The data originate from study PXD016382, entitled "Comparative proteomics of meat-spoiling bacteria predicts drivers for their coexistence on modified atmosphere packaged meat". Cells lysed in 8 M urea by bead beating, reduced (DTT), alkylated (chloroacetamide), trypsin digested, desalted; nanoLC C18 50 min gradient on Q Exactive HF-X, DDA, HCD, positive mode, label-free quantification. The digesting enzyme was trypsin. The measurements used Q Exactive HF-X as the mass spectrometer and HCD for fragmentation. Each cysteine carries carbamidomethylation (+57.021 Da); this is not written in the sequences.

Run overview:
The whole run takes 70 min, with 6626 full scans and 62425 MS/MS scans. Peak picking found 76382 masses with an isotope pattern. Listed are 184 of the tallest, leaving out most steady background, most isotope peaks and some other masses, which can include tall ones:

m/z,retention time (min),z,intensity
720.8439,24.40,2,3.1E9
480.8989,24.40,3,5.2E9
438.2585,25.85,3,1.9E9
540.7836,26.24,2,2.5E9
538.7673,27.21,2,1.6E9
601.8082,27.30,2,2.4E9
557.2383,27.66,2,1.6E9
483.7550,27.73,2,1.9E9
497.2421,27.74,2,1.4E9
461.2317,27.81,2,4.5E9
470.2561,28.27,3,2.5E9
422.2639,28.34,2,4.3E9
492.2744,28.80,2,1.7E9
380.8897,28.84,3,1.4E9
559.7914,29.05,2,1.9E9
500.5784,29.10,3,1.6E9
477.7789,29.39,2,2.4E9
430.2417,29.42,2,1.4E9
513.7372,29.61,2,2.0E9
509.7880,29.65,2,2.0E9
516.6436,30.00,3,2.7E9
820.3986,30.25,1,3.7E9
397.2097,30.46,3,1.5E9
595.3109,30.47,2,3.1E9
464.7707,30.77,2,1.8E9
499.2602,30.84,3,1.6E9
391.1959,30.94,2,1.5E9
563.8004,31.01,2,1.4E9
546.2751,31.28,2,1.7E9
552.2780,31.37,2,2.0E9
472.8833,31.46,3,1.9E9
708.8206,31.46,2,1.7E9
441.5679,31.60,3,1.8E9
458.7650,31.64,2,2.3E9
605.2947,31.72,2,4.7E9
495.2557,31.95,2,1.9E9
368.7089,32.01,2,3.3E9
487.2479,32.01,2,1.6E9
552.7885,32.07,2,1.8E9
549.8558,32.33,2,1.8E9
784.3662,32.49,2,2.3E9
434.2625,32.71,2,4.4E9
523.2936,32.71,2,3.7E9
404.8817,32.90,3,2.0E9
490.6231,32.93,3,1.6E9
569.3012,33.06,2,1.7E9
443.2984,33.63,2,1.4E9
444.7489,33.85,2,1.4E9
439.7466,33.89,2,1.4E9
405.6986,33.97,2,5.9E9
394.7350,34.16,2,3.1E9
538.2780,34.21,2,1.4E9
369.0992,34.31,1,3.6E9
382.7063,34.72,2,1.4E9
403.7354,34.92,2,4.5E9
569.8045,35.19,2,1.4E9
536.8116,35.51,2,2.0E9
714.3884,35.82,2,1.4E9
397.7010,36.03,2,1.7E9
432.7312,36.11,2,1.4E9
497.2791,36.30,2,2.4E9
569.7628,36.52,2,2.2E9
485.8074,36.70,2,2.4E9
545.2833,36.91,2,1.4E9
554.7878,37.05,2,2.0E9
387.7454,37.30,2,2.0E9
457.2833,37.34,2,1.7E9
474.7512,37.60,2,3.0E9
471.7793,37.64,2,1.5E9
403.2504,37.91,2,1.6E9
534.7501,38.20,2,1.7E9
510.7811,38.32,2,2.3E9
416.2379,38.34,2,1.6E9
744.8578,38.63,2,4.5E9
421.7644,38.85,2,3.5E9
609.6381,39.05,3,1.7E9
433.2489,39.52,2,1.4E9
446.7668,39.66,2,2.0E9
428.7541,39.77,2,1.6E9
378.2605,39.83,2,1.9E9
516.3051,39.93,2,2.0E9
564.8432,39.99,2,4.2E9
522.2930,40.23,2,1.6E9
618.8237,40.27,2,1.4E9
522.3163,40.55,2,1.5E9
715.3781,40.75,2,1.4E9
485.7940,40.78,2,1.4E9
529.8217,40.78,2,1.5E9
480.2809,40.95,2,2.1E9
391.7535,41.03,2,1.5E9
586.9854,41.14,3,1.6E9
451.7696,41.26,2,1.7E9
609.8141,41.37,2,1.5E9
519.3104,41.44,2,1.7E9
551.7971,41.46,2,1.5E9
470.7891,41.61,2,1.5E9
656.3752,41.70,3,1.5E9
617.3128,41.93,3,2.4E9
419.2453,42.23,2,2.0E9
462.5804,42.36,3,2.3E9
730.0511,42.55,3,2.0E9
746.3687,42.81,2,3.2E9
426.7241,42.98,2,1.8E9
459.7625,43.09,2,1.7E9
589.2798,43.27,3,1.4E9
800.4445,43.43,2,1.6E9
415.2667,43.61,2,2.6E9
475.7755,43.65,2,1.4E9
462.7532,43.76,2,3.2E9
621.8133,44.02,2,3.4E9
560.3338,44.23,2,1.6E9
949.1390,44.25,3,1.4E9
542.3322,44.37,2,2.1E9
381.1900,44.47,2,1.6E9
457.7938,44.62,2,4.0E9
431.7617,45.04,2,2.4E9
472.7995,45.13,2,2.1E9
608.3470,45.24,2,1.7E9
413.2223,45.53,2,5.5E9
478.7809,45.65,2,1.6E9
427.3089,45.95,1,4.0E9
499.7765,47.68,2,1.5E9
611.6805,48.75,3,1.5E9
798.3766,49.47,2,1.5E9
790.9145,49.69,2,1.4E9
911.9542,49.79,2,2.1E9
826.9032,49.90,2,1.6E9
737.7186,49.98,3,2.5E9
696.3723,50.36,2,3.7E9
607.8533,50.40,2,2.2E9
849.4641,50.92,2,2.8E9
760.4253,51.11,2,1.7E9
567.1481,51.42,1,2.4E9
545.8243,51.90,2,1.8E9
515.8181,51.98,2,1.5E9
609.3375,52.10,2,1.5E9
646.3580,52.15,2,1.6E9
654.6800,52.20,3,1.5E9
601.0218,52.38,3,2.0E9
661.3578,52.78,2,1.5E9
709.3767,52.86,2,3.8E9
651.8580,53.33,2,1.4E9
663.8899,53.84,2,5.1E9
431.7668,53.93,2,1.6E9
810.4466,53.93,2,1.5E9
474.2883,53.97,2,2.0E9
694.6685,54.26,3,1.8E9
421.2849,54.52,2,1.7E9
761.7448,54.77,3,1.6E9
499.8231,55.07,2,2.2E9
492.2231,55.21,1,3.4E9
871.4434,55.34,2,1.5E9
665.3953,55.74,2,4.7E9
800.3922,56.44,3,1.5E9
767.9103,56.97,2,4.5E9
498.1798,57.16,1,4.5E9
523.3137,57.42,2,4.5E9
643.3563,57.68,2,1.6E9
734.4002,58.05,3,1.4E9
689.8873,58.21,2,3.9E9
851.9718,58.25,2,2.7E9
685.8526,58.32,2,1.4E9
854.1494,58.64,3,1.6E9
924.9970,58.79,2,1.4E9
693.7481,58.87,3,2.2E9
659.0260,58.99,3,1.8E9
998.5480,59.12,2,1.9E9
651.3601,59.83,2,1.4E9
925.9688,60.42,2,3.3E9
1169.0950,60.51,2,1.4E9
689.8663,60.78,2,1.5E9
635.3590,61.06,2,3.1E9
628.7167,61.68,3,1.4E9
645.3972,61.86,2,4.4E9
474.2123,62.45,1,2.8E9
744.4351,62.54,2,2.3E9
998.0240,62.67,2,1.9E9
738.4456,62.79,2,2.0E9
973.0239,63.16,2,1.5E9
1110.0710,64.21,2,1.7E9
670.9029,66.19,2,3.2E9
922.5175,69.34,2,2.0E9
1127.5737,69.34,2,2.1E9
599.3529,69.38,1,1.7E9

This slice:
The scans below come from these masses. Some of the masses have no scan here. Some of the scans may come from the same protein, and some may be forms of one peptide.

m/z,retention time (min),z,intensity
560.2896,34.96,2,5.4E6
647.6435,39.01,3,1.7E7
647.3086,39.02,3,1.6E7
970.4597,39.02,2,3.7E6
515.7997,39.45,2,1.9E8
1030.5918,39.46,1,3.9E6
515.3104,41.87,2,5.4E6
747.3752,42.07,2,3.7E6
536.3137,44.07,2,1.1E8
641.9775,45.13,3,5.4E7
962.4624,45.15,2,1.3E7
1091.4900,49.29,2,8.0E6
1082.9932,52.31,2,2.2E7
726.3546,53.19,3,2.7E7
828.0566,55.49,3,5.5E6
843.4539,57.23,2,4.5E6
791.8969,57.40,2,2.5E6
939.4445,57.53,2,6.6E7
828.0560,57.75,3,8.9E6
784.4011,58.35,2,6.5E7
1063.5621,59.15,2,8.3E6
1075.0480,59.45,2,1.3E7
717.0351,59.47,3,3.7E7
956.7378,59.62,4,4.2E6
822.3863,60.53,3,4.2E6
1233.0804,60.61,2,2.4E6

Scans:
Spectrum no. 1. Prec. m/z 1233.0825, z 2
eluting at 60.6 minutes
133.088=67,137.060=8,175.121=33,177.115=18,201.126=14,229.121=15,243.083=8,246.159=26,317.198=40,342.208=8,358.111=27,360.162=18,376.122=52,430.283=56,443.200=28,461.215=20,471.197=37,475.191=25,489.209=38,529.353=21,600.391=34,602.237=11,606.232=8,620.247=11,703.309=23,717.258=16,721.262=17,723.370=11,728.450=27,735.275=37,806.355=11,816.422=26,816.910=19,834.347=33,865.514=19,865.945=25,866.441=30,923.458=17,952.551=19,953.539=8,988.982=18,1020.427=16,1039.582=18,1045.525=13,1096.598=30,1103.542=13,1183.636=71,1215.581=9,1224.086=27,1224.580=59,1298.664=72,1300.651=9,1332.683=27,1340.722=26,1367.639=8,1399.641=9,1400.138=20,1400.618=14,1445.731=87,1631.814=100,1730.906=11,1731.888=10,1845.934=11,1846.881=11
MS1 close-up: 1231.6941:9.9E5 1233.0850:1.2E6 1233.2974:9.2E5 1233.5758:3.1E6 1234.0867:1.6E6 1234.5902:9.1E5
Top candidate: EMDIMDVWFDSGSSHQAVLAAR, probability 99%
Protein: Isoleucine--tRNA ligase (ileS, A0AAW9KAK8)
Assignments: 1631.814 [y15]; 1445.731 [y14]; 1298.664 [y13]; 1183.636 [y12]; 1224.580 [parent-NH3(2+)]; 430.283 [y4]; 376.122 [b3]; 317.198 [y3]; 489.209 [b4]; 735.275 [b6]; 471.197 [b4-H2O]; 600.391 [y6]; 834.347 [b7]; 175.121 [y1]; 866.441 [y16(2+) iso1]; 1096.598 [y11]; 358.111 [b3-H2O]; 1224.086 [parent-H2O(2+)]; 728.450 [y7]; 246.159 [y2]; 865.945 [y16(2+)]; 475.191 [internal-DIMD]; 529.353 [y5]; 461.215 [a4]; 865.514 [y8]; 952.551 [y9]; 360.162 [internal-MDI]; 1039.582 [y10]; 988.982 [y18(2+)]; 923.458 [y17(2+)]; 1020.427 [b8]; 229.121 [internal-DI]; 201.126 [internal-DI-CO]; 1045.525 [y19(2+)]; 620.247 [b5]; 602.237 [b5-H2O]; 723.370 [y14(2+)]; 806.355 [a7]; 243.083 [b2-H2O]

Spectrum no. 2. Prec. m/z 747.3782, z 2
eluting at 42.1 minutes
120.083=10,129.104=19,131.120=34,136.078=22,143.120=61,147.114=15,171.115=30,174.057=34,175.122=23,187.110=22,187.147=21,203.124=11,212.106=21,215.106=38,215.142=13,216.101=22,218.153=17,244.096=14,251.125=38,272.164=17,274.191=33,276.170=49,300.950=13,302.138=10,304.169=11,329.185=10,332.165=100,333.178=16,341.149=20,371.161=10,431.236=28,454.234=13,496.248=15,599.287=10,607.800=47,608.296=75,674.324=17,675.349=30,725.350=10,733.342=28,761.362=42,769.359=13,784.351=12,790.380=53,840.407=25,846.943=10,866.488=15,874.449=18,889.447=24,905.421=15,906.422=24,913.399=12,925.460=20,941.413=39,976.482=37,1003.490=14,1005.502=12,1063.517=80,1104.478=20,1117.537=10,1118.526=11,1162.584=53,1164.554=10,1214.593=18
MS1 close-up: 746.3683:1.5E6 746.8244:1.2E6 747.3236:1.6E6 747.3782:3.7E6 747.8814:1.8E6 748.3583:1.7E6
Top candidate: LW(+31.99)VSSVDAQSDVR, probability 90%
Protein: Isoleucine--tRNA ligase (ileS, A0AAW9KAK8)
Assignments: 332.165 [b2]; 1063.517 [y10]; 1162.584 [y11]; 790.380 [y7]; 976.482 [y9]; 274.191 [y2]; 675.349 [y6]; 431.236 [b3]; 889.447 [y8]; 175.122 [y1]; 304.169 [a2]; 302.138 [internal-SVD]

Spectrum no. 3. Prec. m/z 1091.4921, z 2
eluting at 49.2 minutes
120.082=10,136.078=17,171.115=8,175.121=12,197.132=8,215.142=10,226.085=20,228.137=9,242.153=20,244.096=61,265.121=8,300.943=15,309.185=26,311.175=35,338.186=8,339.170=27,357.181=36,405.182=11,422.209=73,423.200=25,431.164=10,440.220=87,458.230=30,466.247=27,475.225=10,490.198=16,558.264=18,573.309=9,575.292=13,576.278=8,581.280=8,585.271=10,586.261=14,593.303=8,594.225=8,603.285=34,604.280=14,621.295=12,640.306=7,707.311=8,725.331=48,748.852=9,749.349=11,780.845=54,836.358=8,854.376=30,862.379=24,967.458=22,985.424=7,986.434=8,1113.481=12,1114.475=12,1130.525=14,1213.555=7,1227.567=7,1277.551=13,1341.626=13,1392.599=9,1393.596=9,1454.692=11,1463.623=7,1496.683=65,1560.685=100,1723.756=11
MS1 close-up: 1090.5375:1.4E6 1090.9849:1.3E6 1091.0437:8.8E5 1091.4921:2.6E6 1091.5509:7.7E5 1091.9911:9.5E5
Top candidate: ENLTYPADM(+15.99)YLEGSDQYR with an M+1 precursor, probability 99%
Protein: Isoleucine--tRNA ligase (ileS, A0AAW9KAK8)
Assignments: 1560.685 [y13]; 440.220 [b4-H2O]; 1496.683 [y13-CH4SO]; 244.096 [b2]; 780.845 [y13(2+)]; 725.331 [y6]; 357.181 [b3]; 603.285 [b5-H2O]; 458.230 [b4]; 854.376 [y7]; 466.247 [y3]; 339.170 [b3-H2O]; 862.379 [y14(2+)]; 967.458 [y8]; 226.085 [b2-H2O]; 136.078 [immonium Y]; 1130.525 [y9]; 1277.551 [y10]; 621.295 [b5]; 175.121 [y1]; 1723.756 [y14]; 431.164 [internal-PADM(+15.99)]; 215.142 [internal-LT]; 1393.596 [y11 iso1]; 228.137 [internal-NL]; 1392.599 [y11]; 593.303 [a5]; 197.132 [internal-LT-H2O]; 581.280 [y4]; 707.311 [internal-PADM(+15.99)YL]; 836.358 [y7-H2O]; 338.186 [y2]; 265.121 [internal-TY]; 1463.623 [y12]

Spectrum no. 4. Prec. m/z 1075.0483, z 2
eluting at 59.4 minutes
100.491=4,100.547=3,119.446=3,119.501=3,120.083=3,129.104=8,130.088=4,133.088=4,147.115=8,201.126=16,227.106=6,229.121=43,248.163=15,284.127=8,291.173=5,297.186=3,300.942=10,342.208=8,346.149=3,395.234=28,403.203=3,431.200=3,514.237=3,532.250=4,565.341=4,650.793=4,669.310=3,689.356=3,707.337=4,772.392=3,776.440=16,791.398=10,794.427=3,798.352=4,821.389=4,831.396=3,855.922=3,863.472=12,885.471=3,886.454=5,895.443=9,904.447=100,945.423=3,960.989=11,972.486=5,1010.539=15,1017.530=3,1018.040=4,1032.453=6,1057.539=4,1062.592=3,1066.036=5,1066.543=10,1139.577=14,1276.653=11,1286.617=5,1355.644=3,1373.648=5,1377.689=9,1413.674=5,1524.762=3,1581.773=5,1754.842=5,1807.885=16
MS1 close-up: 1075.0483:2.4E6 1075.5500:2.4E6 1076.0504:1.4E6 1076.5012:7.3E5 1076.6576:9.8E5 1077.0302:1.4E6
Top candidate: DLLPEGFTHEFSPNGIFTK, probability 99%
Protein: Isoleucine--tRNA ligase (ileS, A0AAW9KAK8)
Assignments: 904.447 [y16(2+)]; 229.121 [b2]; 395.234 [y3]; 776.440 [y7]; 1807.885 [y16]; 201.126 [a2]; 248.163 [y2]; 1010.539 [y9]; 1139.577 [y10]; 863.472 [y8]; 960.989 [y17(2+)]; 1276.653 [y11]; 1066.543 [parent-NH3(2+)]; 791.398 [y14(2+)]; 1377.689 [y12]; 895.443 [y16-H2O(2+)]; 342.208 [b3]; 147.115 [y1]; 129.104 [y1-H2O]; 284.127 [internal-PEG]; 227.106 [internal-PE]; 1373.648 [b12]; 1286.617 [b11]; 1066.036 [parent-H2O(2+)]; 1754.842 [b16]; 1581.773 [y14]; 565.341 [y5]; 1018.040 [y18(2+) iso1]; 821.389 [b15(2+)]; 130.088 [y1-NH3]; 532.250 [internal-PEGFT]; 689.356 [y12(2+)]; 1524.762 [y13]; 431.200 [internal-PEGF]; 120.083 [immonium F]; 855.922 [y15(2+)]; 1355.644 [b12-H2O]; 669.310 [internal-PEGFTH]; 1017.530 [y18(2+)]; 772.392 [b7]

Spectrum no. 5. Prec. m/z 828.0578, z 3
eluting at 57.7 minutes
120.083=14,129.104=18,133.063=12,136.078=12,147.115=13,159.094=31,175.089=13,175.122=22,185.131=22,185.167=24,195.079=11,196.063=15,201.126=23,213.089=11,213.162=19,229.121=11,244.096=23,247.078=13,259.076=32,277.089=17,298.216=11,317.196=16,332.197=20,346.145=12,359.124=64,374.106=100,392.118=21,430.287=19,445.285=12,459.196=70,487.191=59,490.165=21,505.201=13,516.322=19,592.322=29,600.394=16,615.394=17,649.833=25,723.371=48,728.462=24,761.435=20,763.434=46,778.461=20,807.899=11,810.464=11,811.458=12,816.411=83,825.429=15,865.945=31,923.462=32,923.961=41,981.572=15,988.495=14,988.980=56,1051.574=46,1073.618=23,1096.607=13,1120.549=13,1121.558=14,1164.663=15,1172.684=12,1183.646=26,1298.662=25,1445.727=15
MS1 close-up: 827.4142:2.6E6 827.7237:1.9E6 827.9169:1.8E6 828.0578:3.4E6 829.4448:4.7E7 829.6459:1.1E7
Top candidate: EM(+15.99)DIMDVWFDSGSSHQAVLAAR with an M+1 precursor, probability 99%
Protein: Isoleucine--tRNA ligase (ileS, A0AAW9KAK8)
Assignments: 374.106 [b3-H2O]; 816.411 [y15(2+)]; 487.191 [b4-H2O]; 988.980 [y18(2+)]; 723.371 [y14(2+)]; 923.961 [y17(2+) iso1]; 259.076 [b2-H2O]; 923.462 [y17(2+)]; 159.094 [immonium W]; 865.945 [y16(2+)]; 592.322 [y12(2+)]; 1183.646 [y12]; 649.833 [y13(2+)]; 1298.662 [y13]; 728.462 [y7]; 185.167 [internal-VL-CO]; 201.126 [internal-DI-CO]; 175.122 [y1]; 185.131 [internal-LA]; 392.118 [b3]; 213.162 [internal-VL]; 430.287 [y4]; 277.089 [b2]; 317.196 [y3]; 600.394 [y6]; 1445.727 [y14]; 120.083 [immonium F]; 505.201 [b4]; 247.078 [internal-MD]; 1096.607 [y11]; 346.145 [internal-MDV]; 213.089 [b2-CH4SO]; 807.899 [y15-NH3(2+)]; 229.121 [internal-DI]

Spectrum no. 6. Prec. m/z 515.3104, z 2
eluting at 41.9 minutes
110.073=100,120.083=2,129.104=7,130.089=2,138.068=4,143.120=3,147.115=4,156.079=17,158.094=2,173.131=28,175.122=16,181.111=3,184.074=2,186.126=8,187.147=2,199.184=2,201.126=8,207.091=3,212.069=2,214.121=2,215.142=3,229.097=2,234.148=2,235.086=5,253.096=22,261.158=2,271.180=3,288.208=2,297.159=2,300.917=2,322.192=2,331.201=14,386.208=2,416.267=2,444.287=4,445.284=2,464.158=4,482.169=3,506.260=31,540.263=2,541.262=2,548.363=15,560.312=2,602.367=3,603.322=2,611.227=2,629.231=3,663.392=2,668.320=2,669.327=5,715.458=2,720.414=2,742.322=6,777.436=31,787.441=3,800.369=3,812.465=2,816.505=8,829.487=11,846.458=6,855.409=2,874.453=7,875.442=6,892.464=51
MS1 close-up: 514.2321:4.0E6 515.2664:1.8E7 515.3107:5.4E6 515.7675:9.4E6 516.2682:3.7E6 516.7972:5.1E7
Top candidate: SLGNTILPSK, probability 90%
Protein: Isoleucine--tRNA ligase (ileS, A0AAW9KAK8)
Assignments: 173.131 [a2]; 331.201 [y3]; 829.487 [y8]; 201.126 [b2]; 129.104 [y1-H2O]; 444.287 [y4]; 147.115 [y1]; 130.089 [y1-NH3]; 812.465 [y8-NH3]; 234.148 [y2]

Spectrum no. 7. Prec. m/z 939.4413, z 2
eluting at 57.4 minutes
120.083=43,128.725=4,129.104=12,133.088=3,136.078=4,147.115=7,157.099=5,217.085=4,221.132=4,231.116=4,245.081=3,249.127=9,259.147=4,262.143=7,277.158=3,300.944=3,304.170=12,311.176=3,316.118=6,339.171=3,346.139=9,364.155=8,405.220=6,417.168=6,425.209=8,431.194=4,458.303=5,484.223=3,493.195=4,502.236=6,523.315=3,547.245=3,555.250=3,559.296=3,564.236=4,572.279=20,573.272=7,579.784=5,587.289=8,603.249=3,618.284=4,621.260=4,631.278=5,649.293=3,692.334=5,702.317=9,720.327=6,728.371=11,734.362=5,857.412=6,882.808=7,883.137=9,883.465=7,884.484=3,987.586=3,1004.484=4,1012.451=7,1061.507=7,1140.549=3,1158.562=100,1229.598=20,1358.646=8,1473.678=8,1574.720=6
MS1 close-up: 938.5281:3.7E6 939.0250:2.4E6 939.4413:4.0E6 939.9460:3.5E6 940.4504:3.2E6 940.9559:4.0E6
Top candidate: GVFTDEAPGFEGVFYDK, probability 90%
Protein: Isoleucine--tRNA ligase (ileS, A0AAW9KAK8)
Assignments: 1158.562 [y10]; 120.083 [immonium F]; 572.279 [y4]; 1229.598 [y11]; 129.104 [a2]; 304.170 [b3]; 728.371 [y6]; 249.127 [internal-FT]; 702.317 [b7-H2O]; 364.155 [internal-FTD]; 1358.646 [y12]; 425.209 [y3]; 1473.678 [y13]; 587.289 [internal-PGFEGV]; 262.143 [y2]; 1061.507 [y9]; 147.115 [y1]; 857.412 [y7]; 502.236 [b5-H2O]; 720.327 [b7]; 1574.720 [y14]; 405.220 [b4]; 417.168 [internal-TDEA]; 316.118 [internal-DEA]; 692.334 [a7]; 157.099 [b2]; 631.278 [b6-H2O]; 579.784 [y10(2+)]; 221.132 [internal-FT-CO]; 217.085 [internal-TD]; 136.078 [immonium Y]; 1004.484 [y8]; 231.116 [internal-FT-H2O]; 555.250 [y4-NH3]; 245.081 [internal-DE]; 1140.549 [y10-H2O]; 649.293 [b6]

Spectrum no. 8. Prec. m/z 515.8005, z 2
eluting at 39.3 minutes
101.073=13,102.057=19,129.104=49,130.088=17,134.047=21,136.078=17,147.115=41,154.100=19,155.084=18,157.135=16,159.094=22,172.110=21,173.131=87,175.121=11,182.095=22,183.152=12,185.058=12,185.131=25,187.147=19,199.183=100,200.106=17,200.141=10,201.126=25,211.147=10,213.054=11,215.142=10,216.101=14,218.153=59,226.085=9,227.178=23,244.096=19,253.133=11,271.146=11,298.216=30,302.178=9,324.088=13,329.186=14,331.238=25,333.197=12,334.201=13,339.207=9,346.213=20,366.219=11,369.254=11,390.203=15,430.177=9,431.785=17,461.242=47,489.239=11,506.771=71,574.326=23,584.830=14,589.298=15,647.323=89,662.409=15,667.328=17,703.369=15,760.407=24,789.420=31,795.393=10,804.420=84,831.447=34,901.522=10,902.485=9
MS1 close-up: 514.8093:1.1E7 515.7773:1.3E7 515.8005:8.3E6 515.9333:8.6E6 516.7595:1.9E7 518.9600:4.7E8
Top candidate: LITEALNEK, probability 98%
Protein: Isoleucine--tRNA ligase (ileS, A0AAW9KAK8)
Assignments: 199.183 [a2]; 804.420 [y7]; 129.104 [y1-H2O]; 147.115 [y1]; 574.326 [y5]; 227.178 [b2]; 102.057 [immonium E]; 130.088 [y1-NH3]; 390.203 [y3]; 703.369 [y6]

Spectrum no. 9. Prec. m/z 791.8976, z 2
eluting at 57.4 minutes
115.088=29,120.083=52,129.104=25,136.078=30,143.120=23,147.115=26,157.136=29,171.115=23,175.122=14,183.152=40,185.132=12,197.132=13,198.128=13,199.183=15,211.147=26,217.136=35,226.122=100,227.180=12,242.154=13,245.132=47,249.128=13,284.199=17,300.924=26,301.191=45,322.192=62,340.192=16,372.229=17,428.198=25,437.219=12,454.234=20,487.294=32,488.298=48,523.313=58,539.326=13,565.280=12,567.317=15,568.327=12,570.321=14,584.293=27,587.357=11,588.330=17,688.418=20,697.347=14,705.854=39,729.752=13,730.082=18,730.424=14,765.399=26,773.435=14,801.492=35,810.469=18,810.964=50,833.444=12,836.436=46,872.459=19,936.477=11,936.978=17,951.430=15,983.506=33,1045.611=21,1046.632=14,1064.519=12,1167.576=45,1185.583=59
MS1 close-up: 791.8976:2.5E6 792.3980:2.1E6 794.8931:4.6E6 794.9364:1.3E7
Top candidate: ATPQW(+15.99)FASIQDFR, probability 90%
Protein: Isoleucine--tRNA ligase (ileS, A0AAW9KAK8)
Assignments: 322.192 [y2]; 1185.583 [y9]; 120.083 [immonium F]; 836.436 [y7]; 1167.576 [y9-H2O]; 705.854 [y11(2+)]; 983.506 [y8]; 584.293 [y9-H2O(2+)]; 765.399 [y6]; 428.198 [internal-PQW(+15.99)]; 175.122 [y1]; 697.347 [y11-NH3(2+)]; 242.154 [a3]; 437.219 [y3]; 565.280 [y4]

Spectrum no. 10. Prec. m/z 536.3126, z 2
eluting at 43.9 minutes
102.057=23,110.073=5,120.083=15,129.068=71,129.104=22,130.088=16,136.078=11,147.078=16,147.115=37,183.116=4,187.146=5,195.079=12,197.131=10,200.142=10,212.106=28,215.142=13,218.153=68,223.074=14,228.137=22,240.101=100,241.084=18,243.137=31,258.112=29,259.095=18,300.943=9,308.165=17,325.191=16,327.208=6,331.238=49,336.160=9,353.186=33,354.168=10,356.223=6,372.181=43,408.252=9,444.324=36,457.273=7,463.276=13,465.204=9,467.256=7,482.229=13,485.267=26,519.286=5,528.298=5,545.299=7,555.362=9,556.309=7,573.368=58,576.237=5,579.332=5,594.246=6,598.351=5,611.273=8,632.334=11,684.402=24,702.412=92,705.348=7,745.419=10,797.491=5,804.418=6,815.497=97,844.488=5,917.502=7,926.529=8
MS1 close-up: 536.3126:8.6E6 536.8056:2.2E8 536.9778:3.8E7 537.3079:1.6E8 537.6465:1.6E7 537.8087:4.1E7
Top candidate: LNVLSPVDSK, probability 90%
Protein: Isoleucine--tRNA ligase (ileS, A0AAW9KAK8)
Assignments: 147.115 [y1]; 228.137 [b2]; 129.104 [y1-H2O]; 130.088 [y1-NH3]; 632.334 [y6]; 745.419 [y7]; 200.142 [a2]; 545.299 [y5]; 327.208 [b3]; 844.488 [y8]
Looks chimeric with: LTVQHILVADEATAK/3 at m/z 536.98, with 215.142 [b2]; 218.153 [y2]; 519.286 [y5]; 579.332 [b5]; 705.348 [y7]; 804.418 [y8]; 917.502 [y9]

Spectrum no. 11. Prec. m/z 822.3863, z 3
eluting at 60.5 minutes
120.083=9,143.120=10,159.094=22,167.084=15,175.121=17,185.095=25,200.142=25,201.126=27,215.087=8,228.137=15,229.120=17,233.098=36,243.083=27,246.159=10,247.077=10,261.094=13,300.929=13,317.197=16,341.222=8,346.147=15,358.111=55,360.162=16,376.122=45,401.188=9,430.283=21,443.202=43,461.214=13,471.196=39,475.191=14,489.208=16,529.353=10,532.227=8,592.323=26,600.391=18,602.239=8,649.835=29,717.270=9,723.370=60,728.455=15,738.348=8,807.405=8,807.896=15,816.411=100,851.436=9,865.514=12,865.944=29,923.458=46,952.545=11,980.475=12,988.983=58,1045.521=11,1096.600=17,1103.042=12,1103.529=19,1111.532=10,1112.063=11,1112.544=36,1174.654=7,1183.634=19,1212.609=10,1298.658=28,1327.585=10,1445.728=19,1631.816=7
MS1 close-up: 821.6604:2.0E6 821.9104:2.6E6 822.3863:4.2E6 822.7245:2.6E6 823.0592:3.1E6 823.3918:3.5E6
The same neutral mass as scan 1, in a different charge state and at about the same time. Recurring here: that scan's y13, y14, y14(2+), y15, y16(2+), y17(2+), y18(2+) and y19(2+).
Top candidate: EMDIMDVWFDSGSSHQAVLAAR, probability 90%
Protein: Isoleucine--tRNA ligase (ileS, A0AAW9KAK8)
Assignments: 816.411 [y15(2+)]; 723.370 [y14(2+)]; 988.983 [y18(2+)]; 358.111 [b3-H2O]; 923.458 [y17(2+)]; 376.122 [b3]; 471.196 [b4-H2O]; 233.098 [a2]; 865.944 [y16(2+)]; 649.835 [y13(2+)]; 1298.658 [y13]; 201.126 [internal-DI-CO]; 243.083 [b2-H2O]; 592.323 [y12(2+)]; 159.094 [immonium W]; 430.283 [y4]; 1445.728 [y14]; 1183.634 [y12]; 600.391 [y6]; 1096.600 [y11]; 175.121 [y1]; 229.120 [internal-DI]; 489.208 [b4]; 360.162 [internal-MDI]; 317.197 [y3]; 728.455 [y7]; 346.147 [internal-MDV]; 807.896 [y15-NH3(2+)]; 475.191 [internal-DIMD]; 261.094 [b2]; 461.214 [a4]; 1103.042 [y20(2+)]; 980.475 [y18-NH3(2+)]; 865.514 [y8]; 952.545 [y9]; 1045.521 [y19(2+)]; 247.077 [internal-MD]; 246.159 [y2]; 529.353 [y5]; 401.188 [internal-DVW]; 120.083 [immonium F]; 717.270 [b6-H2O]; 602.239 [b5-H2O]; 532.227 [internal-MDVW]; 807.405 [y15-H2O(2+)]; 1631.816 [y15]

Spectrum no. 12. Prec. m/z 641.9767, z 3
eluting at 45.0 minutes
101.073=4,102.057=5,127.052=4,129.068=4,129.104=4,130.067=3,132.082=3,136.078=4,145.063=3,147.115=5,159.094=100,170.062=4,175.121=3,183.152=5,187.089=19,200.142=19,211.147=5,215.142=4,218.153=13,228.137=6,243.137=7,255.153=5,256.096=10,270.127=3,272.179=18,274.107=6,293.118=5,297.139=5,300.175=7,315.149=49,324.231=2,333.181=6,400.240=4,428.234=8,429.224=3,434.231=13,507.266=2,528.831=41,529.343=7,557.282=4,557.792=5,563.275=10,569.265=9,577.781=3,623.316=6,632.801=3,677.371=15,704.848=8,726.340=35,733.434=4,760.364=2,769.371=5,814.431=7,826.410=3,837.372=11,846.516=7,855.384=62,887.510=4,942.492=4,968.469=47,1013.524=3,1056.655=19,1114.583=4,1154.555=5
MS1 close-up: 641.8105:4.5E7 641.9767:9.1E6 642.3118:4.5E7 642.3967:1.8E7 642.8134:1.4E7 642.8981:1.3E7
Top candidate: GSELEYMTAQHPLYER, probability 90%
Protein: Isoleucine--tRNA ligase (ileS, A0AAW9KAK8)
Assignments: 677.371 [y5]; 256.096 [b3-H2O]; 704.848 [y11(2+)]; 814.431 [y6]; 274.107 [b3]; 623.316 [y10(2+)]; 557.792 [y9(2+)]; 102.057 [immonium E]; 769.371 [y12(2+)]; 101.073 [immonium Q]; 127.052 [b2-H2O]; 136.078 [immonium Y]; 1114.583 [y9]; 942.492 [y7]; 145.063 [b2]; 1013.524 [y8]; 175.121 [y1]; 507.266 [y8(2+)]; 760.364 [y12-H2O(2+)]
Looks chimeric with: GAWLEYETDAK/2 at m/z 641.81, with 129.068 [b2]; 147.115 [y1]; 218.153 [y2]; 315.149 [b3]; 333.181 [y3]; 428.234 [b4]; 434.231 [y4]; 557.282 [b5]; 563.275 [y5]; 726.340 [y6]; 855.384 [y7]; 968.469 [y8]; 1154.555 [y9]

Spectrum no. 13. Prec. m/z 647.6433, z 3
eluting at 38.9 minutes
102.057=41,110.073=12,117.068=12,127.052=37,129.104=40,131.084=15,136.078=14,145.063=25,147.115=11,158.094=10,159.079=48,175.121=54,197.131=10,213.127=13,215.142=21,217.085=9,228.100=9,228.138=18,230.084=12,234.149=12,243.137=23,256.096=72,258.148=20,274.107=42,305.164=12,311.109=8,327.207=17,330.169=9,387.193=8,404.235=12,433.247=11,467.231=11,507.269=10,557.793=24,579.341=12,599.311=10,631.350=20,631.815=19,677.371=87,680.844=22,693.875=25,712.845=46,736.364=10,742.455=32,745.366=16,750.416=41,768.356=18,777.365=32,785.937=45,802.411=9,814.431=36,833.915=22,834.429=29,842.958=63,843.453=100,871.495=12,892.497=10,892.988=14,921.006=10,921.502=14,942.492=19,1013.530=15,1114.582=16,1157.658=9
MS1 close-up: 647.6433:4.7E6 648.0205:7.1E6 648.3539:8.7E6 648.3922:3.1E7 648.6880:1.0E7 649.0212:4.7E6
Top candidate: GSELEYM(+15.99)TAQHPLYER with an M+1 precursor, probability 99%
Protein: Isoleucine--tRNA ligase (ileS, A0AAW9KAK8)
Assignments: 677.371 [y5]; 256.096 [b3-H2O]; 175.121 [y1]; 712.845 [y11(2+)]; 274.107 [b3]; 102.057 [immonium E]; 127.052 [b2-H2O]; 814.431 [y6]; 777.365 [y12(2+)]; 145.063 [b2]; 557.793 [y9(2+)]; 680.844 [y11-CH4SO(2+)]; 833.915 [y13(2+)]; 942.492 [y7]; 768.356 [y12-H2O(2+)]; 1114.582 [y9]; 745.366 [y12-CH4SO(2+)]; 1013.530 [y8]; 136.078 [immonium Y]; 117.068 [a2]; 110.073 [immonium H]; 467.231 [y3]; 158.094 [y1-NH3]; 507.269 [y8(2+)]; 330.169 [internal-SEL]; 387.193 [b4]

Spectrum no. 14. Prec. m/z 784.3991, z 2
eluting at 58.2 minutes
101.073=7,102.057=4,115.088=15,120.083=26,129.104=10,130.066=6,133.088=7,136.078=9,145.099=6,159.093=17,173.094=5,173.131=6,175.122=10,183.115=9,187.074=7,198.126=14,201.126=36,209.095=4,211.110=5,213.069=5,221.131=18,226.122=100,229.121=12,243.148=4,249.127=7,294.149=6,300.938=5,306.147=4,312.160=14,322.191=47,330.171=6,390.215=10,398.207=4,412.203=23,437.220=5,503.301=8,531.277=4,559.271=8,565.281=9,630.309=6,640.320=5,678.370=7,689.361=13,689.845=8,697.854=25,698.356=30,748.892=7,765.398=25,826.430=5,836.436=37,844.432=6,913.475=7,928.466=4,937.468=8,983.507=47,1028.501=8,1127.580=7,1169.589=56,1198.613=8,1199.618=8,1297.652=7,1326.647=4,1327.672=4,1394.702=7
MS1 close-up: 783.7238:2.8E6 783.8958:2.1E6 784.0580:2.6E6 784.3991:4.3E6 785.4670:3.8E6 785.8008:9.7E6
Top candidate: ATPQWFASIQDFR with an M+1 precursor, probability 99%
Protein: Isoleucine--tRNA ligase (ileS, A0AAW9KAK8)
Assignments: 226.122 [internal-PQ]; 1169.589 [y9]; 322.191 [y2]; 983.507 [y8]; 836.436 [y7]; 201.126 [internal-SI]; 698.356 [y11(2+) iso1]; 120.083 [immonium F]; 765.398 [y6]; 697.854 [y11(2+)]; 412.203 [internal-PQW]; 159.093 [immonium W]; 198.126 [internal-PQ-CO]; 175.122 [y1]; 183.115 [internal-SI-H2O]; 565.281 [y4]; 559.271 [internal-PQWF]; 678.370 [y5]; 101.073 [immonium Q]; 1394.702 [y11]; 1297.652 [y10]; 173.131 [internal-SI-CO]; 145.099 [a2]; 630.309 [internal-PQWFA]; 437.220 [y3]; 640.320 [y10-H2O(2+)]; 173.094 [b2]; 306.147 [internal-FAS]; 398.207 [b4]

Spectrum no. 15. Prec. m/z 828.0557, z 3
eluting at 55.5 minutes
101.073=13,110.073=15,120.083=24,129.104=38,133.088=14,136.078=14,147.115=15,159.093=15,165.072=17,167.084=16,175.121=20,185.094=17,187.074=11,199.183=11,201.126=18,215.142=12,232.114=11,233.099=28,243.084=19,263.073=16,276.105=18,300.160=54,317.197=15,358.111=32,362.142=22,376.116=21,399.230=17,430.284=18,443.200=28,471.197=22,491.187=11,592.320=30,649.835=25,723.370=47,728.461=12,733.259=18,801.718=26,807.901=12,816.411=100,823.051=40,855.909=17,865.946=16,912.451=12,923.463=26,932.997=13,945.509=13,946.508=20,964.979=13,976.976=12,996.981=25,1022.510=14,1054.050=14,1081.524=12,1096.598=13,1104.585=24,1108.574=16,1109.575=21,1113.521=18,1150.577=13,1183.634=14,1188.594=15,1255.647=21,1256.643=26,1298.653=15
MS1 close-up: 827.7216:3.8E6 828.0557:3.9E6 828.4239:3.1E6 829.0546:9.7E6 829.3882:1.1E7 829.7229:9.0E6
Top candidate: EMDIM(+15.99)DVWFDSGSSHQAVLAAR with an M+1 precursor, probability 99%
Protein: Isoleucine--tRNA ligase (ileS, A0AAW9KAK8)
Assignments: 816.411 [y15(2+)]; 723.370 [y14(2+)]; 358.111 [b3-H2O]; 592.320 [y12(2+)]; 233.099 [a2]; 923.463 [y17(2+)]; 996.981 [y18(2+)]; 649.835 [y13(2+)]; 120.083 [immonium F]; 471.197 [b4-H2O]; 362.142 [internal-M(+15.99)DV]; 175.121 [y1]; 243.084 [b2-H2O]; 733.259 [b6-H2O]; 430.284 [y4]; 263.073 [internal-M(+15.99)D]; 865.946 [y16(2+)]; 159.093 [immonium W]; 110.073 [immonium H]; 317.197 [y3]; 1298.653 [y13]; 1183.634 [y12]; 964.979 [y18-CH4SO(2+)]; 101.073 [immonium Q]; 1096.598 [y11]; 807.901 [y15-NH3(2+)]; 491.187 [internal-DIM(+15.99)D]

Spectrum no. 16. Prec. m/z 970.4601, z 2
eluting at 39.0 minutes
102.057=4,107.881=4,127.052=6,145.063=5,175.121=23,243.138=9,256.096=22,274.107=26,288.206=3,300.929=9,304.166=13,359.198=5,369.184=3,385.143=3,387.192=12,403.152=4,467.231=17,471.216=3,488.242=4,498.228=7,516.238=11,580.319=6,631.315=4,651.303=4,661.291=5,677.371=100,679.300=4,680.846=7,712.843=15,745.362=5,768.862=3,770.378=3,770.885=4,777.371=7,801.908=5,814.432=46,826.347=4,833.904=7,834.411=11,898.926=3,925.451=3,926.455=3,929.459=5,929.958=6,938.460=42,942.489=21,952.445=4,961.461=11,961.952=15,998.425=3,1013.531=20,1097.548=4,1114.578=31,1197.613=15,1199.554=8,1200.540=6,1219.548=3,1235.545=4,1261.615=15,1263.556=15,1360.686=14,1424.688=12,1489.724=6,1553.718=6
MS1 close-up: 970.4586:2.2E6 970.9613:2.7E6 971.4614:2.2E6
Compared with scan 12, the neutral mass is about 16.00 Da heavier. Recurring here: that scan's b2, b3, y1, y5, y6, y7, y8 and y9. Shifted by that mass, divided by the ion's charge: scan 12's y10(2+) to 631.315, y11(2+) to 712.843, y12(2+) to 777.371.
Top candidate: GSELEYM(+15.99)TAQHPLYER, probability 99%
Protein: Isoleucine--tRNA ligase (ileS, A0AAW9KAK8)
Assignments: 677.371 [y5]; 814.432 [y6]; 938.460 [parent-CH4SO(2+)]; 1114.578 [y9]; 274.107 [b3]; 175.121 [y1]; 256.096 [b3-H2O]; 942.489 [y7]; 1013.531 [y8]; 467.231 [y3]; 1263.556 [b11]; 712.843 [y11(2+)]; 961.952 [parent-NH3(2+)]; 1261.615 [y10]; 1197.613 [y10-CH4SO]; 1360.686 [y11-CH4SO]; 304.166 [y2]; 387.192 [b4]; 1424.688 [y11]; 961.461 [parent-H2O(2+)]; 834.411 [y13(2+) iso1]; 516.238 [b5]; 243.138 [internal-EL]; 1199.554 [b11-CH4SO]; 833.904 [y13(2+)]; 498.228 [b5-H2O]; 680.846 [y11-CH4SO(2+)]; 777.371 [y12(2+)]; 1489.724 [y12-CH4SO]; 580.319 [y4]; 1553.718 [y12]; 127.052 [b2-H2O]; 145.063 [b2]; 359.198 [a4]; 801.908 [y13-CH4SO(2+)]; 661.291 [b6-H2O]; 745.362 [y12-CH4SO(2+)]; 679.300 [b6]; 631.315 [y10(2+)]; 1235.545 [a11]; 102.057 [immonium E]; 488.242 [a5]; 826.347 [b7]; 651.303 [a6]; 1097.548 [y9-NH3]; 768.862 [y12-NH3(2+)]; 369.184 [b4-H2O]; 998.425 [b9]

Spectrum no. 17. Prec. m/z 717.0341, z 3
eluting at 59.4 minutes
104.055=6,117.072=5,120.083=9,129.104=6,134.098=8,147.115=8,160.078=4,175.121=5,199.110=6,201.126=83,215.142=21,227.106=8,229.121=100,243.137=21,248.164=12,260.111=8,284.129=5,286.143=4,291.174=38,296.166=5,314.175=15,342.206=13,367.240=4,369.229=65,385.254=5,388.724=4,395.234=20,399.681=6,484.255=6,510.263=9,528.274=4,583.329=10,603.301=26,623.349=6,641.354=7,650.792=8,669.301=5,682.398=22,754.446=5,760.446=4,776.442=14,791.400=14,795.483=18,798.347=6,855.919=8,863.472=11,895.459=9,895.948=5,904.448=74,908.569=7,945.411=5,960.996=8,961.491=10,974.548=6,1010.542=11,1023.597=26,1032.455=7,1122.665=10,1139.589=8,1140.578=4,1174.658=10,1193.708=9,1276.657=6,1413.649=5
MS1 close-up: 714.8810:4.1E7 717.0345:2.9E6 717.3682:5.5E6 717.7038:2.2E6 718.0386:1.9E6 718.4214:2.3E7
Same neutral mass as scan 4, at another charge and at about the same time. Recurring here: scan 4's y8, y9, y10, y11, y14(2+), y15(2+), y16(2+) and y17(2+).
Top candidate: DLLPEGFTHEFSPNGIFTK, probability 99%
Protein: Isoleucine--tRNA ligase (ileS, A0AAW9KAK8)
Assignments: 229.121 [b2]; 201.126 [a2]; 904.448 [y16(2+)]; 603.301 [y16(3+)]; 395.234 [y3]; 776.442 [y7]; 791.400 [y14(2+)]; 342.206 [b3]; 248.164 [y2]; 1010.542 [y9]; 863.472 [y8]; 961.491 [y17(2+) iso1]; 120.083 [immonium F]; 147.115 [y1]; 1139.589 [y10]; 227.106 [internal-PE]; 960.996 [y17(2+)]; 855.919 [y15(2+)]; 129.104 [y1-H2O]; 199.110 [internal-PE-CO]; 1276.657 [y11]; 284.129 [internal-PEG]; 388.724 [y7(2+)]

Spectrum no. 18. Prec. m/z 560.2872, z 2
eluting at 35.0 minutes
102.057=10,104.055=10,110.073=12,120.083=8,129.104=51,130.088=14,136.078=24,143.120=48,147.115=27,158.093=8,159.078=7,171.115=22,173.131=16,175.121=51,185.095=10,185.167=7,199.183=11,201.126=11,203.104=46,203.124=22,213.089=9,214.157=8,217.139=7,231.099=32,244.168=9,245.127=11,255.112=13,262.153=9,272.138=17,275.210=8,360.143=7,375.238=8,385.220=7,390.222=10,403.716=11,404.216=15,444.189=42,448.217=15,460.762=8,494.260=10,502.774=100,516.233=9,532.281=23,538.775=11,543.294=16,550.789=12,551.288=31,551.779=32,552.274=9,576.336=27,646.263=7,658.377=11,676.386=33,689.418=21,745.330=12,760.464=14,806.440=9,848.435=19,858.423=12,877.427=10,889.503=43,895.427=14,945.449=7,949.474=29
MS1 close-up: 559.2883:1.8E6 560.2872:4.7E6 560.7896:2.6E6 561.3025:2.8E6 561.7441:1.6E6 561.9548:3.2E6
Top candidate: DRGDW(+15.99)VISR, probability 90%
Protein: Isoleucine--tRNA ligase (ileS, A0AAW9KAK8)
Assignments: 502.774 [y8(2+)]; 175.121 [y1]; 444.189 [b4]; 676.386 [y5]; 551.779 [parent-NH3(2+)]; 551.288 [parent-H2O(2+)]; 848.435 [y7]; 272.138 [b2]; 255.112 [b2-NH3]; 745.330 [b6]; 858.423 [b7]; 245.127 [y2-NH3]; 658.377 [y5-H2O]; 494.260 [y8-NH3(2+)]; 262.153 [y2]; 158.093 [y1-NH3]; 375.238 [y3]; 646.263 [b5]; 945.449 [b8]

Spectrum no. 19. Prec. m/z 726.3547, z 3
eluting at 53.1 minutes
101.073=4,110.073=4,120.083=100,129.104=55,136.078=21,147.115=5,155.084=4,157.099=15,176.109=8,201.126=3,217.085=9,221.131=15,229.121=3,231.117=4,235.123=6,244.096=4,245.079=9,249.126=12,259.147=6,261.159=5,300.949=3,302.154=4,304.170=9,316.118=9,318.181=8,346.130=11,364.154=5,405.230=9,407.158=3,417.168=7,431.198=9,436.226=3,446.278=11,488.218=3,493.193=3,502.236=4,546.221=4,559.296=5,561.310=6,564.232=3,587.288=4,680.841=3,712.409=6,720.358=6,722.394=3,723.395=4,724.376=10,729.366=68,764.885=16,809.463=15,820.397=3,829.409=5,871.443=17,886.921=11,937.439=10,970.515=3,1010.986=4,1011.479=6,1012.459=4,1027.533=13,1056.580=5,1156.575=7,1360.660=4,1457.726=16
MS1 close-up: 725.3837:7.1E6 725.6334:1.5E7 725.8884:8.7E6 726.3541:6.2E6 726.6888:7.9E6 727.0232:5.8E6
Relative to scan 7, the neutral mass is about 299.17 Da heavier. The peaks in common include scan 7's b2, b3 and y1. Shifted by that mass: scan 7's y2 to 561.310 (y5 here), y3 to 724.376 (y6 here), y4 to 871.443 (y7 here), y6 to 1027.533 (y9 here), y7 to 1156.575 (y10 here).
Top candidate: GVFTDEAPGFEGVFYDKGNK, probability 99%
Protein: Isoleucine--tRNA ligase (ileS, A0AAW9KAK8)
Assignments: 120.083 [immonium F]; 729.366 [y13(2+)]; 129.104 [a2]; 136.078 [immonium Y]; 871.443 [y7]; 1457.726 [y13]; 764.885 [y14(2+)]; 221.131 [internal-FT-CO]; 157.099 [b2]; 1027.533 [y9]; 249.126 [internal-FT]; 346.130 [internal-TDE]; 886.921 [y16(2+)]; 446.278 [y4]; 937.439 [y17(2+)]; 724.376 [y6]; 316.118 [internal-DEA]; 431.198 [internal-PGFE]; 217.085 [internal-TD]; 304.170 [b3]; 245.079 [internal-DE]; 318.181 [y3]; 417.168 [internal-TDEA]; 1156.575 [y10]; 720.358 [y13-H2O(2+)]; 1011.479 [y18(2+) iso1]; 561.310 [y5]; 147.115 [y1]; 364.154 [internal-FTD]; 261.159 [y2]; 829.409 [y15(2+)]; 302.154 [internal-PGF]; 587.288 [internal-PGFEGV]; 155.084 [internal-PG]; 231.117 [internal-FT-H2O]; 502.236 [b5-H2O]; 1360.660 [y12]; 1010.986 [y18(2+)]; 488.218 [internal-PGFEG]; 820.397 [y15-H2O(2+)]; 436.226 [y7(2+)]; 680.841 [y12(2+)]; 970.515 [y8]

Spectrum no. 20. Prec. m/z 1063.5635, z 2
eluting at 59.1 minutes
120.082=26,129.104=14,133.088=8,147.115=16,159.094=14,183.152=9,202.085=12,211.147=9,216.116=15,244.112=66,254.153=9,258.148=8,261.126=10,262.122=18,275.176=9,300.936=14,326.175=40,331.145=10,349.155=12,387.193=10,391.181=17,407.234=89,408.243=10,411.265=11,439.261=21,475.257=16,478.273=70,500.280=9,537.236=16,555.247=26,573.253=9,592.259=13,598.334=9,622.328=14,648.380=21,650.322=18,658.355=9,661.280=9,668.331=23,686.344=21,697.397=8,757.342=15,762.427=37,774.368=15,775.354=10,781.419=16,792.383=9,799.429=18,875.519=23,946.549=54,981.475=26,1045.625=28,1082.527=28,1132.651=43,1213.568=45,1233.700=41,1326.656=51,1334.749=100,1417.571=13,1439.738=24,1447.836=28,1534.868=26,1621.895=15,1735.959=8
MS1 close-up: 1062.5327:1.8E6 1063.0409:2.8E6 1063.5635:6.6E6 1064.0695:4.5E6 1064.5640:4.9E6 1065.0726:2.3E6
Top candidate: GWFNSSITTSVAINGIAPYK, probability 99%
Protein: Isoleucine--tRNA ligase (ileS, A0AAW9KAK8)
Assignments: 1334.749 [y13]; 407.234 [y3]; 478.273 [y4]; 244.112 [b2]; 946.549 [y9]; 1132.651 [y11]; 1233.700 [y12]; 762.427 [y7]; 1045.625 [y10]; 1447.836 [y14]; 120.082 [immonium F]; 1534.868 [y15]; 648.380 [y6]; 262.122 [internal-FN]; 391.181 [b3]; 147.115 [y1]; 1621.895 [y16]; 774.368 [b7-H2O]; 216.116 [a2]; 159.094 [immonium W]; 129.104 [y1-H2O]; 592.259 [b5]; 349.155 [internal-FNS]; 202.085 [internal-NS]; 775.354 [b7-NH3]; 261.126 [internal-PY]; 331.145 [internal-FNS-H2O]; 792.383 [b7]; 661.280 [b6-H2O]; 1735.959 [y17]; 258.148 [internal-SVA]
Looks chimeric with: EGIGDTLIIMTGNSTFAEQK/2 at m/z 1063.05, with 275.176 [y2]; 475.257 [y4]; 622.328 [y5]; 686.344 [b7]; 799.429 [b8]; 981.475 [y9]; 1082.527 [y10]; 1213.568 [y11]; 1326.656 [y12]; 1439.738 [y13]

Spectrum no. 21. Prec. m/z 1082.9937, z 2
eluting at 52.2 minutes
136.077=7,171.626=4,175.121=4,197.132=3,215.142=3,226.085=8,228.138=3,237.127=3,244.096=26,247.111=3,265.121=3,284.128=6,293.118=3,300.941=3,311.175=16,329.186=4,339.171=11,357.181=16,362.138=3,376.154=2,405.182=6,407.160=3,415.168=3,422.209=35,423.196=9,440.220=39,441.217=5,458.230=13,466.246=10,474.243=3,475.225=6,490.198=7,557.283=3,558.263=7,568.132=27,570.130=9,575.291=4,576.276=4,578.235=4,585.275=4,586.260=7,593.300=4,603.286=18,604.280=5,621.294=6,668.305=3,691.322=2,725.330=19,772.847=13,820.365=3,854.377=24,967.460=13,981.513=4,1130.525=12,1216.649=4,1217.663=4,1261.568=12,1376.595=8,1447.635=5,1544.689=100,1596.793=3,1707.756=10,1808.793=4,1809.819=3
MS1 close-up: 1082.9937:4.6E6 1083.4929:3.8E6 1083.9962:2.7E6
Top candidate: ENLTYPADMYLEGSDQYR, probability 99%
Protein: Isoleucine--tRNA ligase (ileS, A0AAW9KAK8)
Assignments: 1544.689 [y13]; 440.220 [b4-H2O]; 244.096 [b2]; 854.377 [y7]; 725.330 [y6]; 603.286 [b5-H2O]; 357.181 [b3]; 772.847 [y13(2+)]; 967.460 [y8]; 458.230 [b4]; 1130.525 [y9]; 1261.568 [y10]; 339.171 [b3-H2O]; 1707.756 [y14]; 466.246 [y3]; 1376.595 [y11]; 226.085 [b2-H2O]; 136.077 [immonium Y]; 621.294 [b5]; 284.128 [internal-PAD]; 1447.635 [y12]; 578.235 [internal-PADMY]; 1808.793 [y15]; 593.300 [a5]; 175.121 [y1]; 329.186 [a3]; 215.142 [internal-LT]; 228.138 [internal-NL]; 407.160 [internal-DQY]; 415.168 [internal-PADM]; 247.111 [internal-TY-H2O]; 265.121 [internal-TY]; 197.132 [internal-LT-H2O]; 668.305 [y5]; 237.127 [internal-TY-CO]; 691.322 [internal-PADMYL]

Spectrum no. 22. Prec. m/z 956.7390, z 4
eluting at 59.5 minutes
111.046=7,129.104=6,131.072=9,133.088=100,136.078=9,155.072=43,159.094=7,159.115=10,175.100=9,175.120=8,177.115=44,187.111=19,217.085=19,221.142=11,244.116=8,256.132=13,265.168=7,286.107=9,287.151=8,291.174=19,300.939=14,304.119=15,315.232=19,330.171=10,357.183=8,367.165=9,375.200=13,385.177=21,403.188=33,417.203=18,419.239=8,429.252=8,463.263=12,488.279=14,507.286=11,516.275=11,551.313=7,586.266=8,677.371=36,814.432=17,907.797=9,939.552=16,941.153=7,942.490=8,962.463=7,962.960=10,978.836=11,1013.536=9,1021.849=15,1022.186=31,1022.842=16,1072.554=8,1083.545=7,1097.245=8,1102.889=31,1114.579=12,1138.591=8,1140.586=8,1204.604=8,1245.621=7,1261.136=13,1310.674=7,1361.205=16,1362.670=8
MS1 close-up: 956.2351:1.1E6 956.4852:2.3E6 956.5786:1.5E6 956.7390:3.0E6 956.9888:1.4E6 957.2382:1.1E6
Top candidate: VSSEIGWENVTVLNELKGSELEYMTAQHPLYER with an M+2 precursor, probability 95%
Protein: Isoleucine--tRNA ligase (ileS, A0AAW9KAK8)
Assignments: 677.371 [y5]; 403.188 [b4]; 1022.186 [y26(3+) iso1]; 1102.889 [y28(3+)]; 385.177 [b4-H2O]; 187.111 [b2]; 417.203 [internal-SSEI]; 814.432 [y6]; 1361.205 [y23(2+)]; 304.119 [internal-SSE]; 1021.849 [y26(3+)]; 488.279 [a5]; 256.132 [b3-H2O]; 1261.136 [y21(2+)]; 1114.579 [y9]; 516.275 [b5]; 978.836 [y25(3+)]; 330.171 [internal-SEI]; 159.115 [a2]; 962.960 [y16(2+) iso1]; 907.797 [y23(3+)]; 1013.536 [y8]; 286.107 [internal-SSE-H2O]; 136.078 [immonium Y]; 1140.586 [y29(3+)]; 175.120 [y1]; 942.490 [y7]; 1204.604 [y20(2+)]; 357.183 [internal-LNE]; 159.094 [immonium W]; 1310.674 [y22(2+)]; 1245.621 [y10]; 962.463 [y16(2+)]

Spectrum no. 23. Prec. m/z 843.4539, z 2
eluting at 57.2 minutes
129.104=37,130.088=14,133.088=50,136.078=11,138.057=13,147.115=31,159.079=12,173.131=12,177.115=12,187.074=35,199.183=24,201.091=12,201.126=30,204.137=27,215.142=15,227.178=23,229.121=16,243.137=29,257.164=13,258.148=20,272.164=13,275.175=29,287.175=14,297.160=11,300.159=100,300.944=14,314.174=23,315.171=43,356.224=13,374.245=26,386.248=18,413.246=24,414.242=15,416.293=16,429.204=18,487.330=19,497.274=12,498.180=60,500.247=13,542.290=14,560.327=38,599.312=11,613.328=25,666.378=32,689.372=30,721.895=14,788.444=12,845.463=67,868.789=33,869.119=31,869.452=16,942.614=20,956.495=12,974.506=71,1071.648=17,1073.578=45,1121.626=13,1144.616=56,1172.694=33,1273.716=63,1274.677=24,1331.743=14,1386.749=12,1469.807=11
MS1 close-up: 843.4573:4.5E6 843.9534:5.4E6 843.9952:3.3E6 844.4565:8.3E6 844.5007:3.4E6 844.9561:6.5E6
Top candidate: GEILEAVEGVEWVQK, probability 99%
Protein: Isoleucine--tRNA ligase (ileS, A0AAW9KAK8)
Assignments: 300.159 [b3]; 974.506 [y8]; 845.463 [y7]; 1144.616 [y10]; 1073.578 [y9]; 560.327 [y4]; 129.104 [y1-H2O]; 187.074 [b2]; 147.115 [y1]; 201.126 [internal-VE-CO]; 689.372 [y5]; 243.137 [internal-EI]; 275.175 [y2]; 374.245 [y3]; 613.328 [b6]; 199.183 [internal-IL-CO]; 413.246 [b4]; 227.178 [internal-IL]; 314.174 [internal-LEA]; 258.148 [y2-NH3]; 429.204 [internal-EAVE]; 229.121 [internal-VE]; 215.142 [internal-EI-CO]; 542.290 [b5]; 130.088 [y1-NH3]; 257.164 [y2-H2O]; 356.224 [internal-EIL]; 272.164 [a3]; 1386.749 [y12]; 159.079 [a2]; 956.495 [y8-H2O]; 788.444 [y6]; 201.091 [internal-EA]

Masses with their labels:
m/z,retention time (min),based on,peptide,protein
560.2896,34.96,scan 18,DRGDW(+15.99)VISR,ileS
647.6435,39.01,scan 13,GSELEYM(+15.99)TAQHPLYER with an M+1 precursor,ileS
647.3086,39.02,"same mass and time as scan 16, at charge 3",GSELEYM(+15.99)TAQHPLYER,ileS
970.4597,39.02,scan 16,GSELEYM(+15.99)TAQHPLYER,ileS
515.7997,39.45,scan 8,LITEALNEK,ileS
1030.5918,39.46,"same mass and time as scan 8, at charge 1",LITEALNEK,ileS
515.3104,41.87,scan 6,SLGNTILPSK,ileS
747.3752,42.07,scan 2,LW(+31.99)VSSVDAQSDVR,ileS
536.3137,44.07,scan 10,LNVLSPVDSK,ileS
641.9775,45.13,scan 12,GSELEYMTAQHPLYER,ileS
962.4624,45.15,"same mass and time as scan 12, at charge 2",GSELEYMTAQHPLYER,ileS
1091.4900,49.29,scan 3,ENLTYPADM(+15.99)YLEGSDQYR with an M+1 precursor,ileS
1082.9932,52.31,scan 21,ENLTYPADMYLEGSDQYR,ileS
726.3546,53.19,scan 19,GVFTDEAPGFEGVFYDKGNK,ileS
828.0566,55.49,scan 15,EMDIM(+15.99)DVWFDSGSSHQAVLAAR with an M+1 precursor,ileS
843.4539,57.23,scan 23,GEILEAVEGVEWVQK,ileS
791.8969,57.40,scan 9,ATPQW(+15.99)FASIQDFR,ileS
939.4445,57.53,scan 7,GVFTDEAPGFEGVFYDK,ileS
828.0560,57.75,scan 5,EM(+15.99)DIMDVWFDSGSSHQAVLAAR with an M+1 precursor,ileS
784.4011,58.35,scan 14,ATPQWFASIQDFR with an M+1 precursor,ileS
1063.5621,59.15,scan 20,GWFNSSITTSVAINGIAPYK,ileS
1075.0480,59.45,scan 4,DLLPEGFTHEFSPNGIFTK,ileS
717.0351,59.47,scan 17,DLLPEGFTHEFSPNGIFTK,ileS
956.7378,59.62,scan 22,VSSEIGWENVTVLNELKGSELEYMTAQHPLYER with an M+2 precursor,ileS
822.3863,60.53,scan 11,EMDIMDVWFDSGSSHQAVLAAR,ileS
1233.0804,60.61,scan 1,EMDIMDVWFDSGSSHQAVLAAR,ileS

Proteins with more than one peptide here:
- Scans 1, 2, 3, 4, 5, 6, 7, 8, 9, 10, 11, 12, 13, 14, 15, 16, 17, 18, 19, 20, 21, 22 and 23: 15 peptides of Isoleucine--tRNA ligase (ileS, A0AAW9KAK8). These scans cover residues 271-303, 341-379, 406-433, 445-453, 500-578, 597-606 and 618-630 of its 927 residues.